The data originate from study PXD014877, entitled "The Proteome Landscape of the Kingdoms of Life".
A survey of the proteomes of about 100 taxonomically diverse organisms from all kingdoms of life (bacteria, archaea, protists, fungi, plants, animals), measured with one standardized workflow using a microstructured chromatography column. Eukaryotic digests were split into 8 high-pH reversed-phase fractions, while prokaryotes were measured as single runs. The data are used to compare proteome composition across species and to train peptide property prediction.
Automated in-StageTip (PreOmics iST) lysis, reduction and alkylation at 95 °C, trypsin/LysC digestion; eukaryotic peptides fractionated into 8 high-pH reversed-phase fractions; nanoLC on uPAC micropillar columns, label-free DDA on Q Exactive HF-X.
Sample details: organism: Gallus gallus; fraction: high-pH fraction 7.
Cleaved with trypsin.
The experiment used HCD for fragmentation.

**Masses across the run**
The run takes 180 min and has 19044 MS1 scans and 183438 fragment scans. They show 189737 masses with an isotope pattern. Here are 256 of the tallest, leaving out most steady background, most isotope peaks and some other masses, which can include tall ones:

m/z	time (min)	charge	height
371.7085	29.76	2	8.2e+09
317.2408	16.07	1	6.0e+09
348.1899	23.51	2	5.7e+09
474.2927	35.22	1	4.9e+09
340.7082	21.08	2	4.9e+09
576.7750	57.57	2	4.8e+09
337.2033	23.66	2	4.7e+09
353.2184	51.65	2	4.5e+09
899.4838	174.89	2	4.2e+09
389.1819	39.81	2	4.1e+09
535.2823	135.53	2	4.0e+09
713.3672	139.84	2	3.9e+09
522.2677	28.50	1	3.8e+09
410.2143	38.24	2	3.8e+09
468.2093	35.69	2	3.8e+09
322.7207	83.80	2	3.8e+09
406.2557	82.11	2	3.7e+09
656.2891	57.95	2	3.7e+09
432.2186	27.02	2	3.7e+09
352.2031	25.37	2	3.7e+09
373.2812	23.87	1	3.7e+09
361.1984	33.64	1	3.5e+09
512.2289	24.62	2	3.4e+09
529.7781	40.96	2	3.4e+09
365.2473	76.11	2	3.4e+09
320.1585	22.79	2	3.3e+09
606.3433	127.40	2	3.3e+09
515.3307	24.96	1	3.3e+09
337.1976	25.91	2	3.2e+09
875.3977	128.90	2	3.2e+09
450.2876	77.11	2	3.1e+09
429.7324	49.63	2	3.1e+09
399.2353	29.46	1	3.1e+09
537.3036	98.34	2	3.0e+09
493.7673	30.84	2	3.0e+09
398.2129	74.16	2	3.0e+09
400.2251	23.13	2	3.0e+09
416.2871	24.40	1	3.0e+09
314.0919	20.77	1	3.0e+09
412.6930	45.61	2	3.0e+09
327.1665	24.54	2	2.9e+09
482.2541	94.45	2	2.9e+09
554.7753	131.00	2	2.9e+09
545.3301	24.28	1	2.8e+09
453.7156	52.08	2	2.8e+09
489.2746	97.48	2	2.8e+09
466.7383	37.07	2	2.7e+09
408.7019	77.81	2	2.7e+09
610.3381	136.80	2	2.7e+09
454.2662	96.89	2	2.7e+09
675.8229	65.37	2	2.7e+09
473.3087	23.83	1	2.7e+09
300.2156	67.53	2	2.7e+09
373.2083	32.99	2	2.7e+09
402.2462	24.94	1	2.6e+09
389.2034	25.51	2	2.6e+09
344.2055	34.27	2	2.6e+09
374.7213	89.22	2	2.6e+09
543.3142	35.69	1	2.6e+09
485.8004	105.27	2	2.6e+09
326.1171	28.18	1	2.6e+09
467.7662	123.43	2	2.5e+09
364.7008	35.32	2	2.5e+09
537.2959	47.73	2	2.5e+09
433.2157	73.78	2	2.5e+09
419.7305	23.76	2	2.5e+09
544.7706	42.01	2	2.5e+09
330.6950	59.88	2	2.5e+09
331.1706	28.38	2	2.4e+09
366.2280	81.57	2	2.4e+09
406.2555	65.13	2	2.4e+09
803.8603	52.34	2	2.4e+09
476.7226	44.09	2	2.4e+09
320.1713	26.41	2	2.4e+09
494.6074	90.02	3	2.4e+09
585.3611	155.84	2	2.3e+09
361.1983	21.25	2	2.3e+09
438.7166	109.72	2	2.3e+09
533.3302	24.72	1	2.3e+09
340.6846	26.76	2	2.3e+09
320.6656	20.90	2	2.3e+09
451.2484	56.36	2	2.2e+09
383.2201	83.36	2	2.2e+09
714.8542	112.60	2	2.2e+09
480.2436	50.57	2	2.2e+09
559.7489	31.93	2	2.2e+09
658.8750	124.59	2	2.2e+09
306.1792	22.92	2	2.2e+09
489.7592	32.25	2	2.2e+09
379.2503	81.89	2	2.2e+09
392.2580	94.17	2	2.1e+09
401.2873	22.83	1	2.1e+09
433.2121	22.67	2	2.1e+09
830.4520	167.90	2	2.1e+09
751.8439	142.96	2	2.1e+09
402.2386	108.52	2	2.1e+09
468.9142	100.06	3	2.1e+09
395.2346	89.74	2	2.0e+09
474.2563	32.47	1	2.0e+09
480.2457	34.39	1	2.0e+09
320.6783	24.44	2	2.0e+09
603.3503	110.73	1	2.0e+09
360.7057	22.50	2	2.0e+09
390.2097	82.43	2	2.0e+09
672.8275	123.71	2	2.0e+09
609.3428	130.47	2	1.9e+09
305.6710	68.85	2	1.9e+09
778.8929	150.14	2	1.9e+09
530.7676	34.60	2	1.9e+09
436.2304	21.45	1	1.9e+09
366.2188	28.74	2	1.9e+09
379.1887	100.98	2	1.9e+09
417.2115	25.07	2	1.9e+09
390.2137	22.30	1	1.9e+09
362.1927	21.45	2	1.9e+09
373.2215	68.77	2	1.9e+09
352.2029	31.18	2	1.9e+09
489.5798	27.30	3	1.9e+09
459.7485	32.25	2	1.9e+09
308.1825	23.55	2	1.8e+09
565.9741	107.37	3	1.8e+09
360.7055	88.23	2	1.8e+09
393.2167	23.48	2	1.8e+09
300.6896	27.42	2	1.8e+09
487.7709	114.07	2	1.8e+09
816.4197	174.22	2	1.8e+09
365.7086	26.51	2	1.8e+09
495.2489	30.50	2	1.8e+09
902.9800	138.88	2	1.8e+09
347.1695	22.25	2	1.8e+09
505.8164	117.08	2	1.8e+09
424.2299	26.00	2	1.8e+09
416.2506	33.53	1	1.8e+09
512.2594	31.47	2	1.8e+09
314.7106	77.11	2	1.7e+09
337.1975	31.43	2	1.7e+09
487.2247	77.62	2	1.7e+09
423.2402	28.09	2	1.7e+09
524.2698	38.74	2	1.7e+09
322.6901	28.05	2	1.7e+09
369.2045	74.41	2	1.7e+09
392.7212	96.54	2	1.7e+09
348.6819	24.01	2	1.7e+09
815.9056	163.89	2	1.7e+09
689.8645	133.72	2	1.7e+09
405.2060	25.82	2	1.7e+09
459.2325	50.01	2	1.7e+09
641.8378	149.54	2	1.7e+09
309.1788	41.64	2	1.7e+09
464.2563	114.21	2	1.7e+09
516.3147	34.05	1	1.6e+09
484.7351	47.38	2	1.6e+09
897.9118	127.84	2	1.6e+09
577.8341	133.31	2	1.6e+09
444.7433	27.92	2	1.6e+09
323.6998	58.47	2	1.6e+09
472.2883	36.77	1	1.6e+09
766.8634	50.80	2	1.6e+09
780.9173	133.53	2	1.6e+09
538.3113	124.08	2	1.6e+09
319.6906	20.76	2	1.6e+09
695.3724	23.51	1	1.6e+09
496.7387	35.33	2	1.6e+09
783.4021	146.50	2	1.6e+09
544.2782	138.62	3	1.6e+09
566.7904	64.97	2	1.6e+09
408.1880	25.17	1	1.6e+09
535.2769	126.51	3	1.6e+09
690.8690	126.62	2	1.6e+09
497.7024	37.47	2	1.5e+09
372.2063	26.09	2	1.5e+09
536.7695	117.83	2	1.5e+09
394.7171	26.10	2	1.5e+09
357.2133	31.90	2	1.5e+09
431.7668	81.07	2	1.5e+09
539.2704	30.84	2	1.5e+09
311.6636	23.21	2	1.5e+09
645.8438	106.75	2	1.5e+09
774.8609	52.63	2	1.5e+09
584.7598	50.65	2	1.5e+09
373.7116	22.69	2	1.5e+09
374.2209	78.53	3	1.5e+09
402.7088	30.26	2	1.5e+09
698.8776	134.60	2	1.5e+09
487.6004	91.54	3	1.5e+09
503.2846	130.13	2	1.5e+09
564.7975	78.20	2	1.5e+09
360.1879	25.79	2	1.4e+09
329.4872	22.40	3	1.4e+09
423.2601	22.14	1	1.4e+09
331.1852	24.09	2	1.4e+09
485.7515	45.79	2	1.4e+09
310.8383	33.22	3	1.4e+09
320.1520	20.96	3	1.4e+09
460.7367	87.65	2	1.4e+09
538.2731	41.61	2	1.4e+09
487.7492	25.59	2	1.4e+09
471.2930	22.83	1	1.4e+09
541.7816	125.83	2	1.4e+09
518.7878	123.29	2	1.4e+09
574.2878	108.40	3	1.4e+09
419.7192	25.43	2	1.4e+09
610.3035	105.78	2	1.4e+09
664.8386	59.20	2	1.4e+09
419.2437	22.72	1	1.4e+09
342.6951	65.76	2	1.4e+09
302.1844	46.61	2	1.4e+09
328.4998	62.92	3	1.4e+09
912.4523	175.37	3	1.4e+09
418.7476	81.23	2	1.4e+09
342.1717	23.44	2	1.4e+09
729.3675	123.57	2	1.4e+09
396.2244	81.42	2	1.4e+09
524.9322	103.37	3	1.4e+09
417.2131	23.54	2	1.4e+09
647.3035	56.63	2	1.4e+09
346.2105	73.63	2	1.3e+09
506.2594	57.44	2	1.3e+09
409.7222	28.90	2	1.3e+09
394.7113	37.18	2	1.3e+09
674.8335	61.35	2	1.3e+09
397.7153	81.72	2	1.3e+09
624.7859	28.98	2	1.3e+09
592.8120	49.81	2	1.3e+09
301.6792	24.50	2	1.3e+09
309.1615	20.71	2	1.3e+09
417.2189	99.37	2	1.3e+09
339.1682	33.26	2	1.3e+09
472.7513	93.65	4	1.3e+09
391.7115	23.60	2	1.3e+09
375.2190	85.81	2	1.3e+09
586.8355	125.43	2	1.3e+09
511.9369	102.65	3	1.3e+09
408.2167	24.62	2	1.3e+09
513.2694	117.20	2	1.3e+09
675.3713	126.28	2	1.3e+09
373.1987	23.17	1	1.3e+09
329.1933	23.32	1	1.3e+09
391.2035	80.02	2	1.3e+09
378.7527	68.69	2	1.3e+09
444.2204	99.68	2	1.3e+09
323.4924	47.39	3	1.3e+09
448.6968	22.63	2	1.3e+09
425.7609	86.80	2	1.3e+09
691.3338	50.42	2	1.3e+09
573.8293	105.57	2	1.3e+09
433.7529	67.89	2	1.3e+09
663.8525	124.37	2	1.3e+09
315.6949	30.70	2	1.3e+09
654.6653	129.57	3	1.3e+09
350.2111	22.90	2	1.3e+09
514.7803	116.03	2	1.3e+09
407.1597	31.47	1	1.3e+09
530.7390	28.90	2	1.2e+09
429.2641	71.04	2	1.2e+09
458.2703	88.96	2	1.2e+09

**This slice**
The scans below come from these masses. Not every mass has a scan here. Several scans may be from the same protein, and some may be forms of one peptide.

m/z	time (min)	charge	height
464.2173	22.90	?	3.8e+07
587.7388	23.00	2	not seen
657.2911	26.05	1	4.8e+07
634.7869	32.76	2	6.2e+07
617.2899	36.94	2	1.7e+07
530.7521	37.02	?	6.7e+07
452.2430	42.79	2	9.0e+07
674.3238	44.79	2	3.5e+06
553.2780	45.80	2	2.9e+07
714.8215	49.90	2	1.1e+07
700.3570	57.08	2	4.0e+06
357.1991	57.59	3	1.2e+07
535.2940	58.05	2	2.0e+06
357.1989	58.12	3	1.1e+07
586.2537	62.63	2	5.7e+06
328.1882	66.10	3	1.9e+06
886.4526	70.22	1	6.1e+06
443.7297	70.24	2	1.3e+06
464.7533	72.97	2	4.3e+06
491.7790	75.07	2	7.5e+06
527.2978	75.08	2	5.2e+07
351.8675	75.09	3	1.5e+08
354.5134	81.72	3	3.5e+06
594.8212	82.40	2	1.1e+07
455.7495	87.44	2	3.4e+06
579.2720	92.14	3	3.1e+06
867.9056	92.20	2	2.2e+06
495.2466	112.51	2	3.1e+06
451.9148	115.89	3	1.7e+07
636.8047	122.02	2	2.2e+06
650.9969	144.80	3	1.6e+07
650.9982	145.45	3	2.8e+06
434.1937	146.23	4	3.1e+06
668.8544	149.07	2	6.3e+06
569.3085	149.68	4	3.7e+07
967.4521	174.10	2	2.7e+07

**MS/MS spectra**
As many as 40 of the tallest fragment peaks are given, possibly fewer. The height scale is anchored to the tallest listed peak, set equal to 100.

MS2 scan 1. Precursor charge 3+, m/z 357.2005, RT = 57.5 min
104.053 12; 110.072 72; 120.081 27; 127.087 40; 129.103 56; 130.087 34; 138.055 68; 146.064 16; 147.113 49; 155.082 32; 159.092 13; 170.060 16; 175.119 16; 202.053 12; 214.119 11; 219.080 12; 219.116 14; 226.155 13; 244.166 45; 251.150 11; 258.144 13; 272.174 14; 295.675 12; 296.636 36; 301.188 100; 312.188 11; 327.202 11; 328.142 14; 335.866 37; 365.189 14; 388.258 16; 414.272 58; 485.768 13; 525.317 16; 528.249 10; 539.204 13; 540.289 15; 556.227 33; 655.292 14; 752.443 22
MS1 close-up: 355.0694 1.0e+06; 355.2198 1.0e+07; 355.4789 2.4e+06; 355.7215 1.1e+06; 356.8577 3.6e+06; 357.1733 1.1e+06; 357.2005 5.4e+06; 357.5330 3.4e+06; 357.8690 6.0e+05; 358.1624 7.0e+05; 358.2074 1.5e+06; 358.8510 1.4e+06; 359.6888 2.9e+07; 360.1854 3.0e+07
Fragment annotation:
147.113	y1
388.258	y3
525.317	y4
752.443	y6
219.080	b2
129.103	y1-H2O
130.087	y1-NH3
258.144	y2-NH3
528.249	b5-NH3
327.202	internal-VNL
104.053	immonium M
110.072	immonium H
Candidate sequences:
* SMVNLHIQK, likely, 80%
* AM[Oxidation]VNLHIQK, long shot, 5%

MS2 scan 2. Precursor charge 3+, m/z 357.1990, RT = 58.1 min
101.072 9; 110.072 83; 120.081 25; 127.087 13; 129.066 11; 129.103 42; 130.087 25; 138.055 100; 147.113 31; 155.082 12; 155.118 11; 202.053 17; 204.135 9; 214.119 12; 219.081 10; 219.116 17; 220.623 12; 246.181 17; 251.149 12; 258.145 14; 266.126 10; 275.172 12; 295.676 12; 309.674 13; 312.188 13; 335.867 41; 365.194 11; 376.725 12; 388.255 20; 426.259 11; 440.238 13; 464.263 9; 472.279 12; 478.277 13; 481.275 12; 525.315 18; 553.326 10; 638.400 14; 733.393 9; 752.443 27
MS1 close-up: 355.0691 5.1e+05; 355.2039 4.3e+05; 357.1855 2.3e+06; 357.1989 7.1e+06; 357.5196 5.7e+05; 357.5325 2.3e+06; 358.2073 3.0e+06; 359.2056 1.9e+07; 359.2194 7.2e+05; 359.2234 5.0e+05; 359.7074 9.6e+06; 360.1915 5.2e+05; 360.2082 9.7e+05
Fragment annotation:
147.113	y1
275.172	y2
388.255	y3
525.315	y4
638.400	y5
752.443	y6
376.725	y6^2
426.259	y7^2
219.081	b2
129.103	y1-H2O
130.087	y1-NH3
258.145	y2-NH3
365.194	internal-NLH
464.263	internal-VNLH
478.277	internal-NLHI
101.072	immonium Q
110.072	immonium H
Candidate sequences:
* SMVNLHIQK, likely, 80%
* AM[Oxidation]VNLHIQK, long shot, 10%

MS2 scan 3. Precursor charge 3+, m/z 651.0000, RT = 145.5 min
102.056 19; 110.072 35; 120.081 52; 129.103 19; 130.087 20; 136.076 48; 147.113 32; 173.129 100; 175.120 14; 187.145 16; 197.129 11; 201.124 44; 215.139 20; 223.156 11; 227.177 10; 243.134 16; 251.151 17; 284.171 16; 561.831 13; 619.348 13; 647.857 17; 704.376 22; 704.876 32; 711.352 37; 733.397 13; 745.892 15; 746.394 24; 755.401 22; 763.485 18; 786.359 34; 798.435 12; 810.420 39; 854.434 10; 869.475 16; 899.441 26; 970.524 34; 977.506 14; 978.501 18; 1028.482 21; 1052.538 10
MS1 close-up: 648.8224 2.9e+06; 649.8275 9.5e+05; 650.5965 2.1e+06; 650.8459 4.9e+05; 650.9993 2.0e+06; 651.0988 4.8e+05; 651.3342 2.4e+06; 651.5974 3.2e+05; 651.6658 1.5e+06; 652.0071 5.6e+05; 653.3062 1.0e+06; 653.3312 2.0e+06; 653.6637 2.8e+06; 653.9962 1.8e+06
Fragment annotation:
147.113	y1
284.171	y2
786.359	y6
899.441	y7
1028.482	y8
251.151	b2
711.352	b6
810.420	b7
1052.538	b9
129.103	y1-H2O
130.087	y1-NH3
223.156	a2
102.056	immonium E
110.072	immonium H
Candidate sequences:
* HLLMSEVLEIC[Carbamidomethyl]ENVHK, near certain, 99%

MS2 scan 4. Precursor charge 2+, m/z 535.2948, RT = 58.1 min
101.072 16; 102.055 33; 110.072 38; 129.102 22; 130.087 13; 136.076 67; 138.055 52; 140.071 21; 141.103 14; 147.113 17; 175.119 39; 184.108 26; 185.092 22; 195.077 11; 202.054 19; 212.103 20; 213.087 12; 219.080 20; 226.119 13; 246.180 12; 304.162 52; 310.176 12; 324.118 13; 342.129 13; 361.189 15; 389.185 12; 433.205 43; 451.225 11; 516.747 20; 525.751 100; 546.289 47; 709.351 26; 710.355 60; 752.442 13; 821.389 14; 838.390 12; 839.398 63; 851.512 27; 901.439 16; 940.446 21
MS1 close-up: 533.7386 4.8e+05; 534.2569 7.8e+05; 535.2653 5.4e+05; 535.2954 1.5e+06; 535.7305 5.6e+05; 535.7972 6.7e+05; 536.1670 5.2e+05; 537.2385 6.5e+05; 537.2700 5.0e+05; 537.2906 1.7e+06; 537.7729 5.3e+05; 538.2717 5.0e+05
Fragment annotation:
147.113	y1
752.442	y6
851.512	y7
219.080	b2
129.102	y1-H2O
130.087	y1-NH3
101.072	immonium Q
110.072	immonium H
Candidate sequences:
* SMVNLHIQK, toss-up, 45%
* AM[Oxidation]VNLHIQK, long shot, 10%

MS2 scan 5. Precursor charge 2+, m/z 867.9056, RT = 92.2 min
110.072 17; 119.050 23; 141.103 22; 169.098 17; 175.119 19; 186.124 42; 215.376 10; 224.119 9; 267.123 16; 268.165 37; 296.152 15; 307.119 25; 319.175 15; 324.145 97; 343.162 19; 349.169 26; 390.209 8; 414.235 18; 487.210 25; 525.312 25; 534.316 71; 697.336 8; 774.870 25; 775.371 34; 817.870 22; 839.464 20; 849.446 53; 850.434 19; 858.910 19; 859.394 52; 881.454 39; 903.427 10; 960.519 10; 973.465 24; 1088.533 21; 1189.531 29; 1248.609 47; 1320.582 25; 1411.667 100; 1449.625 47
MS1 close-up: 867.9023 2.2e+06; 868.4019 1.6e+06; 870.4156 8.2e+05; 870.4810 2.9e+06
Fragment annotation:
175.119	y1
319.175	y3
960.519	y9
1248.609	y11
1411.667	y12
774.870	y13^2
324.145	b2
487.210	b3
697.336	y12-H2O^2
296.152	a2
858.910	precursor-H2O^2
859.394	precursor-NH3^2
110.072	immonium H
775.371	y13^2 M+1
Candidate sequences:
* WHYC[Carbamidomethyl]QNSDILVGSR, very likely, 90%

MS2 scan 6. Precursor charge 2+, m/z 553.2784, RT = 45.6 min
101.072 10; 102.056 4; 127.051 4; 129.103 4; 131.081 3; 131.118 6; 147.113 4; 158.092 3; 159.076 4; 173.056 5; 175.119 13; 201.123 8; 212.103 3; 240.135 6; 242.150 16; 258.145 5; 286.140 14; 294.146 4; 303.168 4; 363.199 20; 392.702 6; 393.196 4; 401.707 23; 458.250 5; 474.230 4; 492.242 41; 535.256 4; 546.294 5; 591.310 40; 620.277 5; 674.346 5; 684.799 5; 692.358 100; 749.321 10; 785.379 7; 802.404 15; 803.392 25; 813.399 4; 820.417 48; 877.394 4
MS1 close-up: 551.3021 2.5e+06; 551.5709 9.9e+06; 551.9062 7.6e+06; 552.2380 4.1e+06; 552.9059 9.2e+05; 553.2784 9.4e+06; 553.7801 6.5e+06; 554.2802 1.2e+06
Fragment annotation:
175.119	y1
363.199	y3
492.242	y4
591.310	y5
692.358	y6
820.417	y7
173.056	b2
286.140	b3
158.092	y1-NH3
474.230	y4-H2O
674.346	y6-H2O
802.404	y7-H2O
803.392	y7-NH3
401.707	y7-H2O^2
458.250	y8-H2O^2
258.145	a3
201.123	internal-TV
242.150	internal-IQ
101.072	immonium Q
102.056	immonium E
Candidate sequences:
* GDIQTVESTR, near certain, 99%

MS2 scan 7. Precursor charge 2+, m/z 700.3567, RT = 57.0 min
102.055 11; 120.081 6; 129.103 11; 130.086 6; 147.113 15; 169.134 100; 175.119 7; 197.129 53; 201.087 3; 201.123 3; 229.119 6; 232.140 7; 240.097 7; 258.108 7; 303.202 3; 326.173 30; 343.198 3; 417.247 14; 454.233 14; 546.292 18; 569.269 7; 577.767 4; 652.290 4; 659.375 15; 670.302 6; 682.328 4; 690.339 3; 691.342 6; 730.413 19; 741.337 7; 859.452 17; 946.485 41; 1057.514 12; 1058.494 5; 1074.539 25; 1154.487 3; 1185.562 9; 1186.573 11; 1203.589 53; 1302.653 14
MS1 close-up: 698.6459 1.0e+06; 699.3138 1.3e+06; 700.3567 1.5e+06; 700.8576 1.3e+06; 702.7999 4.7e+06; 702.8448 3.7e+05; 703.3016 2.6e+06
Fragment annotation:
147.113	y1
303.202	y3
417.247	y4
546.292	y5
659.375	y6
730.413	y7
859.452	y8
946.485	y9
1074.539	y10
1203.589	y11
1302.653	y12
197.129	b2
326.173	b3
454.233	b4
670.302	b6
741.337	b7
129.103	y1-H2O
130.086	y1-NH3
1057.514	y10-NH3
1185.562	y11-H2O
1186.573	y11-NH3
652.290	b6-H2O
169.134	a2
691.342	precursor-H2O^2
201.087	internal-EA
201.123	internal-VE-CO
229.119	internal-VE
240.097	internal-EQ-H2O
258.108	internal-EQ
102.055	immonium E
Candidate sequences:
* PVEQSEAIENGVK, near certain, 99%

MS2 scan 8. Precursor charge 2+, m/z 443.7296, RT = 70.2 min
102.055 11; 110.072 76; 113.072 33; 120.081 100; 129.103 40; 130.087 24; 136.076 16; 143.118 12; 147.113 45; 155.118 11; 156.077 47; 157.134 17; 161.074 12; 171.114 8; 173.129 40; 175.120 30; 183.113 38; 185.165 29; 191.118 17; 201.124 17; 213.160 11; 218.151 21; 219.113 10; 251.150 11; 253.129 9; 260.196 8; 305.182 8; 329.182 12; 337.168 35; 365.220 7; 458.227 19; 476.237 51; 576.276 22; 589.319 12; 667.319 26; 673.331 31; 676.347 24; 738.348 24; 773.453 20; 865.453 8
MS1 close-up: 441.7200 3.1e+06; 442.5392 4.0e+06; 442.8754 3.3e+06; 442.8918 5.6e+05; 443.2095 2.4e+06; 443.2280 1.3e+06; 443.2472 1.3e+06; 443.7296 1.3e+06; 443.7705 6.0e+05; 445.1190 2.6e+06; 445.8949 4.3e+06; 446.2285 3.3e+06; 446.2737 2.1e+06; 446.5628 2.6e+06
Fragment annotation:
147.113	y1
218.151	y2
476.237	y4
589.319	y5
676.347	y6
129.103	y1-H2O
130.087	y1-NH3
201.124	y2-NH3
329.182	y3-H2O
458.227	y4-H2O
183.113	a2
102.055	immonium E
Candidate sequences:
* [Gln->pyro-Glu]-QVSIEEAK, near certain, 99%

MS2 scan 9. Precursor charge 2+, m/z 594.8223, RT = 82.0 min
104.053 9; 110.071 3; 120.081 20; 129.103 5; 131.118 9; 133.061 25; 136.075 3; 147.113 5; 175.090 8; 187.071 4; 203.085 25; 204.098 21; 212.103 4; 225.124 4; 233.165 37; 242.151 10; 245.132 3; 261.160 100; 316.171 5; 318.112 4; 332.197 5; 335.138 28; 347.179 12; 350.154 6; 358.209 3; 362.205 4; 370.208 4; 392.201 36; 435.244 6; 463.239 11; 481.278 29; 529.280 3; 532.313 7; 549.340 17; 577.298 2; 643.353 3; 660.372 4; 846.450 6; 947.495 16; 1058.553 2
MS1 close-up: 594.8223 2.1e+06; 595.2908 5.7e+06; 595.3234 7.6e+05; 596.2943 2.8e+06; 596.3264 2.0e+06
Fragment annotation:
147.113	y1
362.205	y3
532.313	y5
660.372	y6
846.450	y7
947.495	y8
242.151	b2
529.280	b4
129.103	y1-H2O
643.353	y6-NH3
225.124	b2-NH3
Candidate sequences:
* LQTWQGLSQK, very likely, 90%

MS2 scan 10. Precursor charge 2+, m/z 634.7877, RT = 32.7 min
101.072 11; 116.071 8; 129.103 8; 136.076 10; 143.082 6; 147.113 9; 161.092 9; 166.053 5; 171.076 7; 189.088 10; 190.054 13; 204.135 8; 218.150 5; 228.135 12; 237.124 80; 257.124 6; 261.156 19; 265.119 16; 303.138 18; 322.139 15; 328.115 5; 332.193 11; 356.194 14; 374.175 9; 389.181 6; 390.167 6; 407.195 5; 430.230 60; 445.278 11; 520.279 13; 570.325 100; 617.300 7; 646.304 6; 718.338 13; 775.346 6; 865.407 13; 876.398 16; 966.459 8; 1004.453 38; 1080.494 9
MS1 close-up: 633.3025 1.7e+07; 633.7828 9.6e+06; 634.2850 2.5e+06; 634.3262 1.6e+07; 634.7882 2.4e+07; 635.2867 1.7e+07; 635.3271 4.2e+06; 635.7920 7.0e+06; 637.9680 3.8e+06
Fragment annotation:
147.113	y1
430.230	y4
646.304	y6
775.346	y7
876.398	y8
1004.453	y10
265.119	b2
322.139	b3
129.103	y1-H2O
237.124	a2
136.076	immonium Y
Candidate sequences:
* TYGATETDPGEK, near certain, 99%

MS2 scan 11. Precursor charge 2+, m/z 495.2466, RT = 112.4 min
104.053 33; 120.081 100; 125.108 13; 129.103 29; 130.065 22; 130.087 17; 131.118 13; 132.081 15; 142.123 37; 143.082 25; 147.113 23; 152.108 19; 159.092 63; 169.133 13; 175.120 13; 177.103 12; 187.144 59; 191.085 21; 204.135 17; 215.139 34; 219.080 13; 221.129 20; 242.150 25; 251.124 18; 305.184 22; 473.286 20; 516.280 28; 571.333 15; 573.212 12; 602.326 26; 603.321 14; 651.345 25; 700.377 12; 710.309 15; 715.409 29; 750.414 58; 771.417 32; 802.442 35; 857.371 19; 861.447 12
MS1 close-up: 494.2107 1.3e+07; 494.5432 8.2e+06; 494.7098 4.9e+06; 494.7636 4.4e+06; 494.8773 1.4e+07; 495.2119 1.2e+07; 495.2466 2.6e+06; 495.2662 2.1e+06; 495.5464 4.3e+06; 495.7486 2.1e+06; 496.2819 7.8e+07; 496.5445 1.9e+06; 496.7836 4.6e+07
Fragment annotation:
175.120	y1
571.333	y4
700.377	y5
771.417	y6
219.080	b2
191.085	a2
104.053	immonium M
159.092	immonium W
Candidate sequences:
* SMAEWLPR, likely, 75%
Probably mixed in: WSLEALNR (2+), giving y4 473.286, y5 602.326, y6 715.409, y7 802.442

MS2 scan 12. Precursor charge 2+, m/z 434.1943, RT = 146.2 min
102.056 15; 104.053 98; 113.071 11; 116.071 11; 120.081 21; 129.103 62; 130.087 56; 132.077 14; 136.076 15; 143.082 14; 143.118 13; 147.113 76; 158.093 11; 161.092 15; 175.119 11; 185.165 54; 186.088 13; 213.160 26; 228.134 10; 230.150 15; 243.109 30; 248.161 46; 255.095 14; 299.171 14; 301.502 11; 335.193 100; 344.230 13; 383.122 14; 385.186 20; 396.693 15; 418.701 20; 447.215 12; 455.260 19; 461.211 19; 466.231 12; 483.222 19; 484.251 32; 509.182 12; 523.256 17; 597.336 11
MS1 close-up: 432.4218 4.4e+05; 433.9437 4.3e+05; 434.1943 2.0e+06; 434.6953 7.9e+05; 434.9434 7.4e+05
Fragment annotation: none
Candidate sequences: unassigned

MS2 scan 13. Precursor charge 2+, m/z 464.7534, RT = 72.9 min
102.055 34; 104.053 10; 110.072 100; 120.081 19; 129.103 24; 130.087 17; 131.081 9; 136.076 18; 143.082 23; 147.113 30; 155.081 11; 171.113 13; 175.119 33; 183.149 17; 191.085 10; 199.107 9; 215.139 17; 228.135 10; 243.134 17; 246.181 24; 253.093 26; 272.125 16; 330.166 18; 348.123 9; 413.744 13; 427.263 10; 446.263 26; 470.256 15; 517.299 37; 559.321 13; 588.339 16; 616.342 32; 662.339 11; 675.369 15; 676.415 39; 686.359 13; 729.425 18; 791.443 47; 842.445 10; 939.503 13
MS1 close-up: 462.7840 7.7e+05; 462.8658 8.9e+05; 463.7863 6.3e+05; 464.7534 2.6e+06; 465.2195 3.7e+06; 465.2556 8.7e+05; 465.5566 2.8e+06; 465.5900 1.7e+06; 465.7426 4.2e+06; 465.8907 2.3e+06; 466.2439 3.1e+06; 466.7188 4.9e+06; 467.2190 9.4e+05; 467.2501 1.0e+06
Fragment annotation:
175.119	y1
676.415	y6
791.443	y7
253.093	b2
110.072	immonium H
120.081	immonium F
Candidate sequences:
* HDGAFLIR, very likely, 90%

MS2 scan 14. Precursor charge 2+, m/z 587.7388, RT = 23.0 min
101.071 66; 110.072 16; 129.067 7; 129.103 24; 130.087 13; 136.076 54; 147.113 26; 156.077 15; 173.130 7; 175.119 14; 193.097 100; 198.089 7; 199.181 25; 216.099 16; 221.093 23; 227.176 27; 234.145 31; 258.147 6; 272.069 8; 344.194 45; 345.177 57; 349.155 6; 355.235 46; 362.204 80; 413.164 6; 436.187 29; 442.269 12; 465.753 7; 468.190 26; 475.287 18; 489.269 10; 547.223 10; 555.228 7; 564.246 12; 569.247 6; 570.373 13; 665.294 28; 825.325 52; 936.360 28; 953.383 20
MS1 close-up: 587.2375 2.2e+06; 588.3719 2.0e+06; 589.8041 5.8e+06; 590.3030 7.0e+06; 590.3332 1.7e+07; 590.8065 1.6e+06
Fragment annotation:
147.113	y1
436.187	y3
564.246	y4
665.294	y5
825.325	y6
413.164	y6^2
953.383	y7
221.093	b2
349.155	b3
129.103	y1-H2O
130.087	y1-NH3
258.147	y2-H2O
547.223	y4-NH3
936.360	y7-NH3
468.190	y7-H2O^2
193.097	a2
101.071	immonium Q
136.076	immonium Y
Candidate sequences:
* GYQC[Carbamidomethyl]TQC[Carbamidomethyl]EK with an M+1 precursor, near certain, 99%

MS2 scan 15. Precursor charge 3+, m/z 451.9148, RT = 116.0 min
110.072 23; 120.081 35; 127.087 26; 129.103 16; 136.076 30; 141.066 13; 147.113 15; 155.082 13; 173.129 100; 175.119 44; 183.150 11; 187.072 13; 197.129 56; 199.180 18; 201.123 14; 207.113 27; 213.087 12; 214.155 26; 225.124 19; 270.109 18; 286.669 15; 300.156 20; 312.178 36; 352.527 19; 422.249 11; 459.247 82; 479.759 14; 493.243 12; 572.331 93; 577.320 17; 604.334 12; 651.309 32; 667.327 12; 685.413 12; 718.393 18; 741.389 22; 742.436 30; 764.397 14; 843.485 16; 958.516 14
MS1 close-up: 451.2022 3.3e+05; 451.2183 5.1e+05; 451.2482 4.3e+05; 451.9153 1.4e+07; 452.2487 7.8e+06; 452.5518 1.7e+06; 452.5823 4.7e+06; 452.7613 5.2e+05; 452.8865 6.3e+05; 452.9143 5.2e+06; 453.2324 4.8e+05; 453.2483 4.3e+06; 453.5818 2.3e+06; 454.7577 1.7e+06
Fragment annotation:
175.119	y1
312.178	y2
459.247	y3
572.331	y4
286.669	y4^2
685.413	y5
742.436	y6
843.485	y7
422.249	y7^2
958.516	y8
479.759	y8^2
352.527	y9^3
604.334	y11-H2O^2
225.124	b2-NH3
493.243	b5-H2O
651.309	b7-H2O
764.397	b8-H2O
214.155	a2
127.087	internal-GP-CO
155.082	internal-GP
213.087	internal-PD
270.109	internal-GPD
110.072	immonium H
120.081	immonium F
Candidate sequences:
* QLGPDTGILFHR, near certain, 99%

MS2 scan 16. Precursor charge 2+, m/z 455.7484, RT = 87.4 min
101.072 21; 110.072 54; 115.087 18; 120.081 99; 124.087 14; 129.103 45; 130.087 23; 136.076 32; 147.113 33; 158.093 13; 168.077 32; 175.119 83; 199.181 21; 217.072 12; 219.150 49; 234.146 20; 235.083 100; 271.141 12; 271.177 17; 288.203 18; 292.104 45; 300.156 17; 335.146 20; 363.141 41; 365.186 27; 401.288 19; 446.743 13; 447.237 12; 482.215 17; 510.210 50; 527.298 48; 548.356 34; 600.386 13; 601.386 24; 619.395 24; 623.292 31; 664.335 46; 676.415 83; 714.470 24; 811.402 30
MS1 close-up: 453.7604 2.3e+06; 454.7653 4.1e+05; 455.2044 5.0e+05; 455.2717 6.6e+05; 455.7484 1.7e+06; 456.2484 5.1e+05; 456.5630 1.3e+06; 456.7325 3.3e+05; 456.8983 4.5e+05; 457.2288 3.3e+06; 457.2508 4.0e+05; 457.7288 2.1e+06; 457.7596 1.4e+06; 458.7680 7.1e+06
Against scan 13, this peptide measures about 18.01 Da lighter. Shared peaks include scan 13's y1 and y6. Moved by the same mass: that scan's b2 to 235.083.
Fragment annotation:
175.119	y1
288.203	y2
401.288	y3
548.356	y4
619.395	y5
676.415	y6
235.083	b2
292.104	b3
363.141	b4
510.210	b5
623.292	b6
158.093	y1-NH3
271.177	y2-NH3
217.072	b2-H2O
335.146	a4
482.215	a5
446.743	precursor-H2O^2
447.237	precursor-NH3^2
110.072	immonium H
120.081	immonium F
Candidate sequences:
* HD[Dehydrated]GAFLIR, very likely, 85%

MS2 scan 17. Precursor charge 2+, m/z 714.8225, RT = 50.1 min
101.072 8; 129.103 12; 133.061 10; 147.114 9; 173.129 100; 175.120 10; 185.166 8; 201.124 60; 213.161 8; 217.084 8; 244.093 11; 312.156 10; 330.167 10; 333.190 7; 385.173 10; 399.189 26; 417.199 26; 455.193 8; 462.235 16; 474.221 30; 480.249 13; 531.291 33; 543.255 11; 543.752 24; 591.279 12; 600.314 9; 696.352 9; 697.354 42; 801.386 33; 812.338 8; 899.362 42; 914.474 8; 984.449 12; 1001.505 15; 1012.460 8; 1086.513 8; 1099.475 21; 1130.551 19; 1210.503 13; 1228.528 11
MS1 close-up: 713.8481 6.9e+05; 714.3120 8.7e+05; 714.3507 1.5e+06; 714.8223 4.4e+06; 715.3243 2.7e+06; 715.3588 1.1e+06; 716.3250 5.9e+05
Fragment annotation:
175.120	y1
333.190	y3
531.291	y5
812.338	y7
899.362	y8
1012.460	y9
1099.475	y10
1228.528	y11
201.124	b2
330.167	b3
417.199	b4
600.314	y6-H3PO4
801.386	y8-H3PO4
914.474	y9-H3PO4
1001.505	y10-H3PO4
1130.551	y11-H3PO4
1210.503	y11-H2O
312.156	b3-H2O
399.189	b4-H2O
173.129	a2
217.084	internal-ES
Candidate sequences:
* TVESISNS[Phospho]PTSAR, near certain, 99%

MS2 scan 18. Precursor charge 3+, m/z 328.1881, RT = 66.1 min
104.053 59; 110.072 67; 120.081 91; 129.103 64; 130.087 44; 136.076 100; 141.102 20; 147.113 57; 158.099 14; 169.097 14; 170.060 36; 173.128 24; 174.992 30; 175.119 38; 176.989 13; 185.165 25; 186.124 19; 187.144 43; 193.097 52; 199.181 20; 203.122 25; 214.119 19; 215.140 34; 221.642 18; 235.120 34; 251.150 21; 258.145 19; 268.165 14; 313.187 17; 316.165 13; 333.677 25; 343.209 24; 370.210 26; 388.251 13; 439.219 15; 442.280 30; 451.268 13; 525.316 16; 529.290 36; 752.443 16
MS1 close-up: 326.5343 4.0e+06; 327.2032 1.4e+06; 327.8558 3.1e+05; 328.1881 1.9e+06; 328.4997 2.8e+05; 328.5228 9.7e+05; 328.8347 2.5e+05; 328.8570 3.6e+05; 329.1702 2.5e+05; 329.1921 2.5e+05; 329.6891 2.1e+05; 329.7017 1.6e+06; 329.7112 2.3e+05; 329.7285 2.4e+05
Fragment annotation:
147.113	y1
388.251	y3
525.316	y4
752.443	y6
129.103	y1-H2O
130.087	y1-NH3
258.145	y2-NH3
203.122	a2
104.053	immonium M
110.072	immonium H
Candidate sequences:
* MVNLHIQK, near certain, 99%

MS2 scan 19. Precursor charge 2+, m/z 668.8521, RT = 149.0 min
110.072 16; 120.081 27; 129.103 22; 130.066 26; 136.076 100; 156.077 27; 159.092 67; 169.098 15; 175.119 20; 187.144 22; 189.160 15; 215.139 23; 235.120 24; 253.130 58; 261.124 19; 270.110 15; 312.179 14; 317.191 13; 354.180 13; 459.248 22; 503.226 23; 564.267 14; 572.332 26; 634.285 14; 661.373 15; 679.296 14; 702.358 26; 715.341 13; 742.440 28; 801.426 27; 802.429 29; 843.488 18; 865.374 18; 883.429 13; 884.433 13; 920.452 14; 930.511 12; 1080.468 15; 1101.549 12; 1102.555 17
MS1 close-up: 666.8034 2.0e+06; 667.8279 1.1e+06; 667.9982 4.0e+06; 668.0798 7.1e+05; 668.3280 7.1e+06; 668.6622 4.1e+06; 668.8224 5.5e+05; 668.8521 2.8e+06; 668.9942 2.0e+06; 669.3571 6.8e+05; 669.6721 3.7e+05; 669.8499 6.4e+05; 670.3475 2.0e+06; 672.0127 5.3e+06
Relative to scan 15, this peptide measures about 17.03 Da lighter. The peaks in common include that scan's y1, y2, y3, y4, y6 and y7.
Fragment annotation:
175.119	y1
312.179	y2
459.248	y3
572.332	y4
742.440	y6
843.488	y7
634.285	b7-H2O
270.110	internal-GPD
110.072	immonium H
120.081	immonium F
Candidate sequences:
* [Gln->pyro-Glu]-QLGPDTGILFHR, near certain, 99%

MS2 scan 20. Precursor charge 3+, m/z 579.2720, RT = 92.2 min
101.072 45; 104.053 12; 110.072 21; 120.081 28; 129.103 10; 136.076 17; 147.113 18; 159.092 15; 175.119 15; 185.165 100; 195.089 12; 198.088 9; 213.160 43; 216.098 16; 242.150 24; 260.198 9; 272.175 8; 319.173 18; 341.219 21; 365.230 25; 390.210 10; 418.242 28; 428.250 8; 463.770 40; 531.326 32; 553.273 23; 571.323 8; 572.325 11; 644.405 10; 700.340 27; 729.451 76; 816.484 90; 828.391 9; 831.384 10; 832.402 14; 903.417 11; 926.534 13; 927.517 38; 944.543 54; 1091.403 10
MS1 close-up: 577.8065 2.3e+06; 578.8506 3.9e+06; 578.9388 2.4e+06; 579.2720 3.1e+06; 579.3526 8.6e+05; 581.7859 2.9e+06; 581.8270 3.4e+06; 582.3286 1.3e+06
Fragment annotation:
175.119	y1
319.173	y3
418.242	y4
531.326	y5
644.405	y6
1091.403	b8
101.072	immonium Q
110.072	immonium H
136.076	immonium Y
159.092	immonium W
Candidate sequences:
* WHYC[Carbamidomethyl]QNSDILVGSR with an M+1 precursor, very likely, 90%

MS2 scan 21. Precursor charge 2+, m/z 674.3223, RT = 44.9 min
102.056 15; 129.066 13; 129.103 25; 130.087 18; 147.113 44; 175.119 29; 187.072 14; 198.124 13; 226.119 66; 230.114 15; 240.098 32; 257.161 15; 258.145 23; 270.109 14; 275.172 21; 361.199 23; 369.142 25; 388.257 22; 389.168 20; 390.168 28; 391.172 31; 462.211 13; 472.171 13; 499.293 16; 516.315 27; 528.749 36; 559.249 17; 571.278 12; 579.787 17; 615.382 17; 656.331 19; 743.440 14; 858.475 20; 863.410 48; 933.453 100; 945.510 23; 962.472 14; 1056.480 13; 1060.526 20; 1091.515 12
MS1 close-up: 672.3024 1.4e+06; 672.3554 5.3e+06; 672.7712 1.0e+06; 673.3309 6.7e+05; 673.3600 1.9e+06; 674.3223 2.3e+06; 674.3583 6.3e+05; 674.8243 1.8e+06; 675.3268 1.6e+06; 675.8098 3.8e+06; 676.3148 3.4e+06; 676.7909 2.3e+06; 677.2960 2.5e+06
Fragment annotation:
147.113	y1
275.172	y2
388.257	y3
516.315	y4
615.382	y5
743.440	y6
858.475	y7
945.510	y8
1060.526	y9
187.072	b2
129.103	y1-H2O
130.087	y1-NH3
257.161	y2-H2O
258.145	y2-NH3
499.293	y4-NH3
270.109	b3-H2O
472.171	b5-H2O
102.056	a1
Candidate sequences:
* EGTDSDQVQLQK, near certain, 99%

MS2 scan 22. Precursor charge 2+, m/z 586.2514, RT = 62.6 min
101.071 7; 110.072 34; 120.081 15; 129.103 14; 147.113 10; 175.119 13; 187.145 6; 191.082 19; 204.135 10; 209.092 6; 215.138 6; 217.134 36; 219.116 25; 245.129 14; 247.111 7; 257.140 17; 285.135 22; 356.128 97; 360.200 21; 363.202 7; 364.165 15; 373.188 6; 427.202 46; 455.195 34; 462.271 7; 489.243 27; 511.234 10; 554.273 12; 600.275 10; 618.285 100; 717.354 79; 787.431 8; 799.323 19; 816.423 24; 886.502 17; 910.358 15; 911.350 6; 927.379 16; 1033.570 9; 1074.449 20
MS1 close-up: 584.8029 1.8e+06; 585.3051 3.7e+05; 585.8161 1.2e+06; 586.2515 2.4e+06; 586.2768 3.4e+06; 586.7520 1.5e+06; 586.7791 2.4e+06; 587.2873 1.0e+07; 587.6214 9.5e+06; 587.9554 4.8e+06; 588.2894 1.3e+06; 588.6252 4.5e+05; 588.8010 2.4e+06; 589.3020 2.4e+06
Fragment annotation:
147.113	y1
204.135	y2
364.165	y3
511.234	y4
799.323	y6
927.379	y7
1074.449	y8
245.129	b2
373.188	b3
129.103	y1-H2O
910.358	y7-NH3
217.134	a2
101.071	immonium Q
120.081	immonium F
Candidate sequences:
* PFQC[Carbamidomethyl]QFC[Carbamidomethyl]GK, very likely, 90%

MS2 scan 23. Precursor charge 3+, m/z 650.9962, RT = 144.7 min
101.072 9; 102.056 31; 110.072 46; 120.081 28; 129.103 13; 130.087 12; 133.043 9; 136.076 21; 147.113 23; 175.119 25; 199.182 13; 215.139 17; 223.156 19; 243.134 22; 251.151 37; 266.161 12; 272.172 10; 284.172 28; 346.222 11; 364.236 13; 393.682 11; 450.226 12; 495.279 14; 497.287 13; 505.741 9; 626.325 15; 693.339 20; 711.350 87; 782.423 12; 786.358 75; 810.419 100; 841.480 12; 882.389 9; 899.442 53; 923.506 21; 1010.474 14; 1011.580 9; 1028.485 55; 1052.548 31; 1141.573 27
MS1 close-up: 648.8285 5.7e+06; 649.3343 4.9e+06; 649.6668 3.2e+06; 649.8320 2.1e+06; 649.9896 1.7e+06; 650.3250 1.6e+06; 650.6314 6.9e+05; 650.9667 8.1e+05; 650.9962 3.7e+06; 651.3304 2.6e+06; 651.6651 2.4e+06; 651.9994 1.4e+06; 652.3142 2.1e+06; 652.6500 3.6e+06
The same precursor as scan 3. Shared peaks include scan 3's b6, b7, b9, y1, y2, y6, y7 and y8.
Fragment annotation:
147.113	y1
284.172	y2
497.287	y4
626.325	y5
786.358	y6
393.682	y6^2
899.442	y7
450.226	y7^2
1028.485	y8
1141.573	y9
251.151	b2
364.236	b3
495.279	b4
711.350	b6
810.419	b7
923.506	b8
1052.548	b9
129.103	y1-H2O
130.087	y1-NH3
266.161	y2-H2O
1010.474	y8-H2O
505.741	y8-H2O^2
346.222	b3-H2O
693.339	b6-H2O
223.156	a2
782.423	a7
215.139	internal-LE-CO
243.134	internal-LE
102.056	immonium E
110.072	immonium H
133.043	immonium C(cam)
Candidate sequences:
* HLLMSEVLEIC[Carbamidomethyl]ENVHK, near certain, 99%

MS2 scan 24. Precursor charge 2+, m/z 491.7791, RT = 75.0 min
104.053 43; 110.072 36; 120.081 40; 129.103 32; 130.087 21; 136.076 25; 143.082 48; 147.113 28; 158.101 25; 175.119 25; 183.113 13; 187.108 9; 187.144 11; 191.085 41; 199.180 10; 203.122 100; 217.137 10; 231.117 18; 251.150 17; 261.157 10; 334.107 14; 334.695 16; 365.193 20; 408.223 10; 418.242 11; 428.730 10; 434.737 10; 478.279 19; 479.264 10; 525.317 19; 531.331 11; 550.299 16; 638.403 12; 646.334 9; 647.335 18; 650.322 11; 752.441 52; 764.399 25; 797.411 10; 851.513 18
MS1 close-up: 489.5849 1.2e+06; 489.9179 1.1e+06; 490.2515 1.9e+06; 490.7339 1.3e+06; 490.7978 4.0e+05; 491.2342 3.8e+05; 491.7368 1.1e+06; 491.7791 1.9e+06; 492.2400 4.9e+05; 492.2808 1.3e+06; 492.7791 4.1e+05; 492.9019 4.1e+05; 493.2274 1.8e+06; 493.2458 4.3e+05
The same neutral mass as scan 18, at another charge, but 9 min later. Shared peaks include that scan's y1, y4 and y6.
Fragment annotation:
147.113	y1
525.317	y4
638.403	y5
752.441	y6
851.513	y7
231.117	b2
129.103	y1-H2O
130.087	y1-NH3
203.122	a2
365.193	internal-NLH
478.279	internal-NLHI
104.053	immonium M
110.072	immonium H
Candidate sequences:
* MVNLHIQK, near certain, 99%

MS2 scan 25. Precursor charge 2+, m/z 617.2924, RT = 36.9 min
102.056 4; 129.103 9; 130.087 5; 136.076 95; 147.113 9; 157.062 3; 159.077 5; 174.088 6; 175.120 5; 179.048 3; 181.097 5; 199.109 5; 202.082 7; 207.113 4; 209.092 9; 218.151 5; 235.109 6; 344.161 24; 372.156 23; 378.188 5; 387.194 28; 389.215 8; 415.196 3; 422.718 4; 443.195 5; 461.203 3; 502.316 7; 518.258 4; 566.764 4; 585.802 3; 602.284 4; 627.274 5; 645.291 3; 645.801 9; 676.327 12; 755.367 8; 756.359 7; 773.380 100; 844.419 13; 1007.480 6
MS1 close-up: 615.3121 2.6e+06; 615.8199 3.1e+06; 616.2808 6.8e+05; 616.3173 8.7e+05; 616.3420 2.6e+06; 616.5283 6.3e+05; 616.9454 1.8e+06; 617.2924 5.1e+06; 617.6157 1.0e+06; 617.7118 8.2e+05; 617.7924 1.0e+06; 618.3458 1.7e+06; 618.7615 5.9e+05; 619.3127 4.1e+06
Fragment annotation:
147.113	y1
218.151	y2
389.215	y4
518.258	y5
676.327	y7
773.380	y8
387.194	y8^2
844.419	y9
1007.480	y10
461.203	b4
129.103	y1-H2O
130.087	y1-NH3
602.284	y6-NH3
755.367	y8-H2O
756.359	y8-NH3
378.188	y8-H2O^2
209.092	b2-H2O
372.156	b3-H2O
443.195	b4-H2O
102.056	a1
199.109	a2
159.077	internal-GT
207.113	internal-YA-CO
235.109	internal-YA
136.076	immonium Y
Candidate sequences:
* EPYAPGTEGNAK, near certain, 99%

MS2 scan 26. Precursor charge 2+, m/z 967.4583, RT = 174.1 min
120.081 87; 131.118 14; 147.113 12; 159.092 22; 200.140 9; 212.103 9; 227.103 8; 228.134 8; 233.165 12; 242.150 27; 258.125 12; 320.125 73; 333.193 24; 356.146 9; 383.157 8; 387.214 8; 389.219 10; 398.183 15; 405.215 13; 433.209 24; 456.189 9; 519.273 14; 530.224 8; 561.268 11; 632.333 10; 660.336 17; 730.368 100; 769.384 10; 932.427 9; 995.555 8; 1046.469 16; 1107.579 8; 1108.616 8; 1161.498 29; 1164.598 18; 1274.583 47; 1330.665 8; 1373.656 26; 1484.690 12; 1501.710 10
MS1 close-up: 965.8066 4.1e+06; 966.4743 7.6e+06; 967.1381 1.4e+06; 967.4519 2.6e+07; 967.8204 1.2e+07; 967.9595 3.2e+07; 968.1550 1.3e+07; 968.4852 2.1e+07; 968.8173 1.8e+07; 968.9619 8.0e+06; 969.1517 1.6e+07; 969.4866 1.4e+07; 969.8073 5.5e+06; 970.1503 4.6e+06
Fragment annotation:
147.113	y1
333.193	y2
519.273	y3
730.368	y5
932.427	y7
1046.469	y8
1161.498	y9
1274.583	y10
1373.656	y11
1501.710	y12
320.125	b3
433.209	b4
561.268	b5
660.336	b6
1484.690	y12-NH3
405.215	a4
200.140	internal-QV-CO
212.103	internal-PN
228.134	internal-QV
242.150	internal-IQ
389.219	internal-FIQ
398.183	internal-PNW
120.081	immonium F
159.092	immonium W
Candidate sequences:
* GDFIQVLDNSDPNWWK, near certain, 99%

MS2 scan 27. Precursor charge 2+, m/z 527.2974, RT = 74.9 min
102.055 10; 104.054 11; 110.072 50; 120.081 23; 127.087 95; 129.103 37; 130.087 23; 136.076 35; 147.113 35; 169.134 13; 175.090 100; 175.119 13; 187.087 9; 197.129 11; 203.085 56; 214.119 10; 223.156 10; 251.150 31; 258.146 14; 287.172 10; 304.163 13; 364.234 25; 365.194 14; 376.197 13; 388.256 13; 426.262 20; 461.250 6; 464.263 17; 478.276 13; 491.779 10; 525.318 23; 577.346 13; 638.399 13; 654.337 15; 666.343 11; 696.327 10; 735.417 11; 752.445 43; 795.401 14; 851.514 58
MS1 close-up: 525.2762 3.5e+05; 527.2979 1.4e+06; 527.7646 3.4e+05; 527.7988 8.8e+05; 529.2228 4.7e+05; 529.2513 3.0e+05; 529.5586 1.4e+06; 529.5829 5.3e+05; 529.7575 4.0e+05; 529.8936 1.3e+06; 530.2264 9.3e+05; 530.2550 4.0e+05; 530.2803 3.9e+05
Compared with scan 24, this peptide measures about 71.04 Da heavier. The two peak together, so the shorter may have broken off the longer in the ion source. The peaks in common include scan 24's y1, y4, y5, y6 and y7.
Fragment annotation:
147.113	y1
388.256	y3
525.318	y4
638.399	y5
752.445	y6
851.514	y7
426.262	y7^2
491.779	y8^2
203.085	b2
666.343	b6
129.103	y1-H2O
130.087	y1-NH3
258.146	y2-NH3
735.417	y6-NH3
175.090	a2
214.119	internal-VN
223.156	internal-LH-CO
251.150	internal-LH
364.234	internal-LHI
365.194	internal-NLH
464.263	internal-VNLH
478.276	internal-NLHI
104.054	immonium M
110.072	immonium H
Candidate sequences:
* AMVNLHIQK, near certain, 99%

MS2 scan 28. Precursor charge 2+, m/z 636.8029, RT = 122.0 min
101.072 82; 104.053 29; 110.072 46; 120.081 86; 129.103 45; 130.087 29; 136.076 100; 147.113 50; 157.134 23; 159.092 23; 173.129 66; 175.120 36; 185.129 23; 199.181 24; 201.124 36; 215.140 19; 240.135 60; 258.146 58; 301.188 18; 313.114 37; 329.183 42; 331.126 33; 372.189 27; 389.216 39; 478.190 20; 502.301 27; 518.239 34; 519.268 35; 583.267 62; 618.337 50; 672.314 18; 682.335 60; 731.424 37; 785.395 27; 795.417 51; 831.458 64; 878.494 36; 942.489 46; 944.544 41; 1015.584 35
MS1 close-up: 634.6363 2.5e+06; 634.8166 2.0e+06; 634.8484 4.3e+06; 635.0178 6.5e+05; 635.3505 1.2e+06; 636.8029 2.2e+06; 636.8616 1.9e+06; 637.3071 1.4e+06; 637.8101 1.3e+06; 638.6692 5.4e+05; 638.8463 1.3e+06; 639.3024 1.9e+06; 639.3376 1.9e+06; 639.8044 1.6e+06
Fragment annotation:
175.120	y1
583.267	y4
682.335	y5
795.417	y6
942.489	y7
331.126	b3
478.190	b4
519.268	y4-CH4SO
618.337	y5-CH4SO
731.424	y6-CH4SO
878.494	y7-CH4SO
313.114	b3-H2O
389.216	internal-QFL
101.072	immonium Q
104.053	immonium M
120.081	immonium F
Candidate sequences:
* DSQFLVFM[Oxidation]NR, near certain, 99%

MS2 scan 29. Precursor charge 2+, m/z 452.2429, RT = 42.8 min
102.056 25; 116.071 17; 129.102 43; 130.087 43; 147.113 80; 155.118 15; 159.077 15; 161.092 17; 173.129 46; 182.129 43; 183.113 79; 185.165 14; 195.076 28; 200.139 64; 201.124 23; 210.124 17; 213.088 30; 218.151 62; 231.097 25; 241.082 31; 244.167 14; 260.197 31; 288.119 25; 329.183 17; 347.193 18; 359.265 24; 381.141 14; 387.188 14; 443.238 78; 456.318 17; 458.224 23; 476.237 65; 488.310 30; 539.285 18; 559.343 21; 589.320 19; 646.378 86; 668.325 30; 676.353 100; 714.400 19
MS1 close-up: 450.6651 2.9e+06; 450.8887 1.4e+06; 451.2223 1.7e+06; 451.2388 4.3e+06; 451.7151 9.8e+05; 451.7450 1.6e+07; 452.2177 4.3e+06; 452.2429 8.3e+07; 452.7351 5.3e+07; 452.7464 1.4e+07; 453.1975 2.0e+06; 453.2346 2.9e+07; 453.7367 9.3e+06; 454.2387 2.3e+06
Against scan 8, this peptide measures about 17.03 Da heavier. Shared peaks include that scan's y1, y2, y4, y5 and y6.
Fragment annotation:
147.113	y1
218.151	y2
347.193	y3
476.237	y4
589.320	y5
676.353	y6
129.102	y1-H2O
130.087	y1-NH3
201.124	y2-NH3
329.183	y3-H2O
458.224	y4-H2O
210.124	b2-H2O
539.285	b5-H2O
668.325	b6-H2O
200.139	a2
443.238	precursor-H2O^2
102.056	immonium E
Candidate sequences:
* QVSIEEAK, near certain, 99%

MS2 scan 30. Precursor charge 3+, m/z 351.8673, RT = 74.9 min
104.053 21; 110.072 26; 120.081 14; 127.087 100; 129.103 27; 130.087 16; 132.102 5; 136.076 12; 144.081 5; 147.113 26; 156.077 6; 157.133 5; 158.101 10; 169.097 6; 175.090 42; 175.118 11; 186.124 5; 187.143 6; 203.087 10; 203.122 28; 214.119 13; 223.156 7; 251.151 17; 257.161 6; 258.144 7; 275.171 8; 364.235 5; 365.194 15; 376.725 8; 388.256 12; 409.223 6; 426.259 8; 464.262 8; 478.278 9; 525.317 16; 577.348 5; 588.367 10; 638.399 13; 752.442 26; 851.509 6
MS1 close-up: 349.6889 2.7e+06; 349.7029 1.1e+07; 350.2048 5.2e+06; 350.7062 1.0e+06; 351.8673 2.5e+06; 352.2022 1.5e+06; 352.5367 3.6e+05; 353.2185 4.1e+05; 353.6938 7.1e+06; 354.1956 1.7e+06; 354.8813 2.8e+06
The same neutral mass as scan 27, at another charge and at about the same time. Recurring here: scan 27's b2, y1, y3, y4, y5, y6, y7 and y7^2.
Fragment annotation:
147.113	y1
275.171	y2
388.256	y3
525.317	y4
638.399	y5
752.442	y6
376.725	y6^2
851.509	y7
426.259	y7^2
203.087	b2
129.103	y1-H2O
130.087	y1-NH3
257.161	y2-H2O
258.144	y2-NH3
175.090	a2
186.124	internal-VN-CO
214.119	internal-VN
223.156	internal-LH-CO
251.151	internal-LH
364.235	internal-LHI
365.194	internal-NLH
464.262	internal-VNLH
478.278	internal-NLHI
104.053	immonium M
110.072	immonium H
Candidate sequences:
* AMVNLHIQK, near certain, 99%

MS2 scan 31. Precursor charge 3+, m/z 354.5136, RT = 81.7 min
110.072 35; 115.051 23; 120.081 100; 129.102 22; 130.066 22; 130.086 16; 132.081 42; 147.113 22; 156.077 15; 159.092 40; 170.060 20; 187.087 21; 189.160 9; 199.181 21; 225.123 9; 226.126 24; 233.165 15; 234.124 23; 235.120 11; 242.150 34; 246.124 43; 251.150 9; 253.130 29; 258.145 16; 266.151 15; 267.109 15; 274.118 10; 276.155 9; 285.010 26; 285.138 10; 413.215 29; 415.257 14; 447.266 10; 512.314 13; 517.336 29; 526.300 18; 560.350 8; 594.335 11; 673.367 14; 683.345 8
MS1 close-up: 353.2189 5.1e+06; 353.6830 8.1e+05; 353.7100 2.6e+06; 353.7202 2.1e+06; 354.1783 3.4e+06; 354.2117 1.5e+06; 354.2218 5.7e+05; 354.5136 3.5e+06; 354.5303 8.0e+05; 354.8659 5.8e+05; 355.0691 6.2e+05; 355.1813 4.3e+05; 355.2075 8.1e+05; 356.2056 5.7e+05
Fragment annotation:
147.113	y1
276.155	y2
413.215	y3
526.300	y4
673.367	y5
274.118	b2
129.102	y1-H2O
130.086	y1-NH3
258.145	y2-H2O
130.066	y2-NH3^2
246.124	a2
251.150	internal-IH
267.109	internal-HE
110.072	immonium H
120.081	immonium F
159.092	immonium W
Candidate sequences:
* SWNFIHEK with an M+1 precursor, near certain, 99%

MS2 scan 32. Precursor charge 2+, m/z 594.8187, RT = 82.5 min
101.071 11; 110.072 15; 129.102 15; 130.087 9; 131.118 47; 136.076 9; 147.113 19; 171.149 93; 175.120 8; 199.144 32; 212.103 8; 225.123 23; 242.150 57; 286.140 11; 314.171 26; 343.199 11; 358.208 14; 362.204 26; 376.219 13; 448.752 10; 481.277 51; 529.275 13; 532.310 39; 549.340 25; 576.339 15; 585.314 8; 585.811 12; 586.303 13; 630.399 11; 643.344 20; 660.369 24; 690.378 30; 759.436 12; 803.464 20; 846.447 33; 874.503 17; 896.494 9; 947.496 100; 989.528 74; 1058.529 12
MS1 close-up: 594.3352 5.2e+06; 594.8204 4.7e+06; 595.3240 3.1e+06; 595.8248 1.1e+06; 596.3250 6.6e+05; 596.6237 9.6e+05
The same precursor as scan 9. Recurring here: that scan's b2, b4, y1, y3, y5, y6, y7 and y8.
Fragment annotation:
147.113	y1
362.204	y3
532.310	y5
660.369	y6
846.447	y7
947.496	y8
242.150	b2
343.199	b3
529.275	b4
129.102	y1-H2O
130.087	y1-NH3
643.344	y6-NH3
1058.529	y9-NH3
225.123	b2-NH3
101.071	immonium Q
Candidate sequences:
* LQTWQGLSQK, very likely, 90%
Probably mixed in: VVDALNSIQTK (2+), giving b2 199.144, b3 314.171, y3 376.219, y5 576.339, y6 690.378, y7 803.464, y8 874.503, y9 989.528

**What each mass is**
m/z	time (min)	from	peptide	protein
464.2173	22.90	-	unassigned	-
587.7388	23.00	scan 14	GYQC[Carbamidomethyl]TQC[Carbamidomethyl]EK with an M+1 precursor	ZBTB11
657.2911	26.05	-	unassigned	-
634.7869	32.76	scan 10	TYGATETDPGEK	SLC35B2
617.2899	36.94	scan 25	EPYAPGTEGNAK	ZBTB11
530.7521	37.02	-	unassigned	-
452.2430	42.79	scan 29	QVSIEEAK	RALA
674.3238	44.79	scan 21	EGTDSDQVQLQK	SNAP47
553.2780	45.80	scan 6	GDIQTVESTR	ZBTB11
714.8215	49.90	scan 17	TVESISNS[Phospho]PTSAR	ZBTB11
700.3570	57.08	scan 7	PVEQSEAIENGVK	ZBTB11
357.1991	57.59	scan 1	SMVNLHIQK (uncertain)	-
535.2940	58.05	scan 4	SMVNLHIQK (only a guess)	-
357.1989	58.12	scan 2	SMVNLHIQK (uncertain)	-
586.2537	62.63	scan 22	PFQC[Carbamidomethyl]QFC[Carbamidomethyl]GK	ZBTB11
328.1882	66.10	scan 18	MVNLHIQK	CISD1
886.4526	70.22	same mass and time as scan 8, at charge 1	[Gln->pyro-Glu]-QVSIEEAK	RALA
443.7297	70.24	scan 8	[Gln->pyro-Glu]-QVSIEEAK	RALA
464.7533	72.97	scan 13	HDGAFLIR	GRB2
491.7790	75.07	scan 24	MVNLHIQK	CISD1
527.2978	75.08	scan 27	AMVNLHIQK	CISD1
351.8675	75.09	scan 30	AMVNLHIQK	CISD1
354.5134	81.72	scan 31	SWNFIHEK with an M+1 precursor	FASTK
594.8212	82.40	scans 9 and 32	LQTWQGLSQK	ZBTB11
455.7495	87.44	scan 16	HD[Dehydrated]GAFLIR	GRB2
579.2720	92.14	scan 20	WHYC[Carbamidomethyl]QNSDILVGSR with an M+1 precursor	FASTK
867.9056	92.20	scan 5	WHYC[Carbamidomethyl]QNSDILVGSR	FASTK
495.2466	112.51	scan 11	SMAEWLPR (uncertain)	FASTK, if the peptide is right
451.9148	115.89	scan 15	QLGPDTGILFHR	Methionine--tRNA ligase, mitochondrial (F1P137)
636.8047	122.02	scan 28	DSQFLVFM[Oxidation]NR	SLC35B2
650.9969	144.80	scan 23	HLLMSEVLEIC[Carbamidomethyl]ENVHK	ZBTB11
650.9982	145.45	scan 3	HLLMSEVLEIC[Carbamidomethyl]ENVHK	ZBTB11
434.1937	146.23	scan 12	unassigned	-
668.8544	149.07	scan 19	[Gln->pyro-Glu]-QLGPDTGILFHR	Methionine--tRNA ligase, mitochondrial (F1P137)
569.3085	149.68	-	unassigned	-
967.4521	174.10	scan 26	GDFIQVLDNSDPNWWK	GRB2

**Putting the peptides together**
- Scans 3, 6, 7, 9, 14, 17, 22, 23, 25 and 32: 8 peptides of Zinc finger and BTB domain-containing protein 11 (ZBTB11, A0A8V0XRC7). These scans cover residues 19-30, 90-99, 294-309, 322-331, 399-424, 754-762 and 782-790 of its 1045 residues.
- Scans 5, 20 and 31: 2 peptides of Fas activated serine/threonine kinase (FASTK, A0A8V1A2K5). These scans cover residues 77-84 and 774-787 of its 831 residues. Scan 11 may belong here too.
- Scans 10 and 28: 2 peptides of Adenosine 3'-phospho 5'-phosphosulfate transporter 1 (SLC35B2, A0A8V0ZAQ1). These scans cover residues 272-283 and 286-295 of its 567 residues.
- Scans 13, 16 and 26: 2 peptides of Growth factor receptor-bound protein 2 (GRB2, Q07883). These scans cover residues 79-86 and 180-195 of its 217 residues.
- Scans 18, 24, 27 and 30: 2 peptides of CDGSH iron-sulfur domain-containing protein 2 (CISD1, A0A8V0Y8V8). These scans cover residues 98-106 of its 163 residues.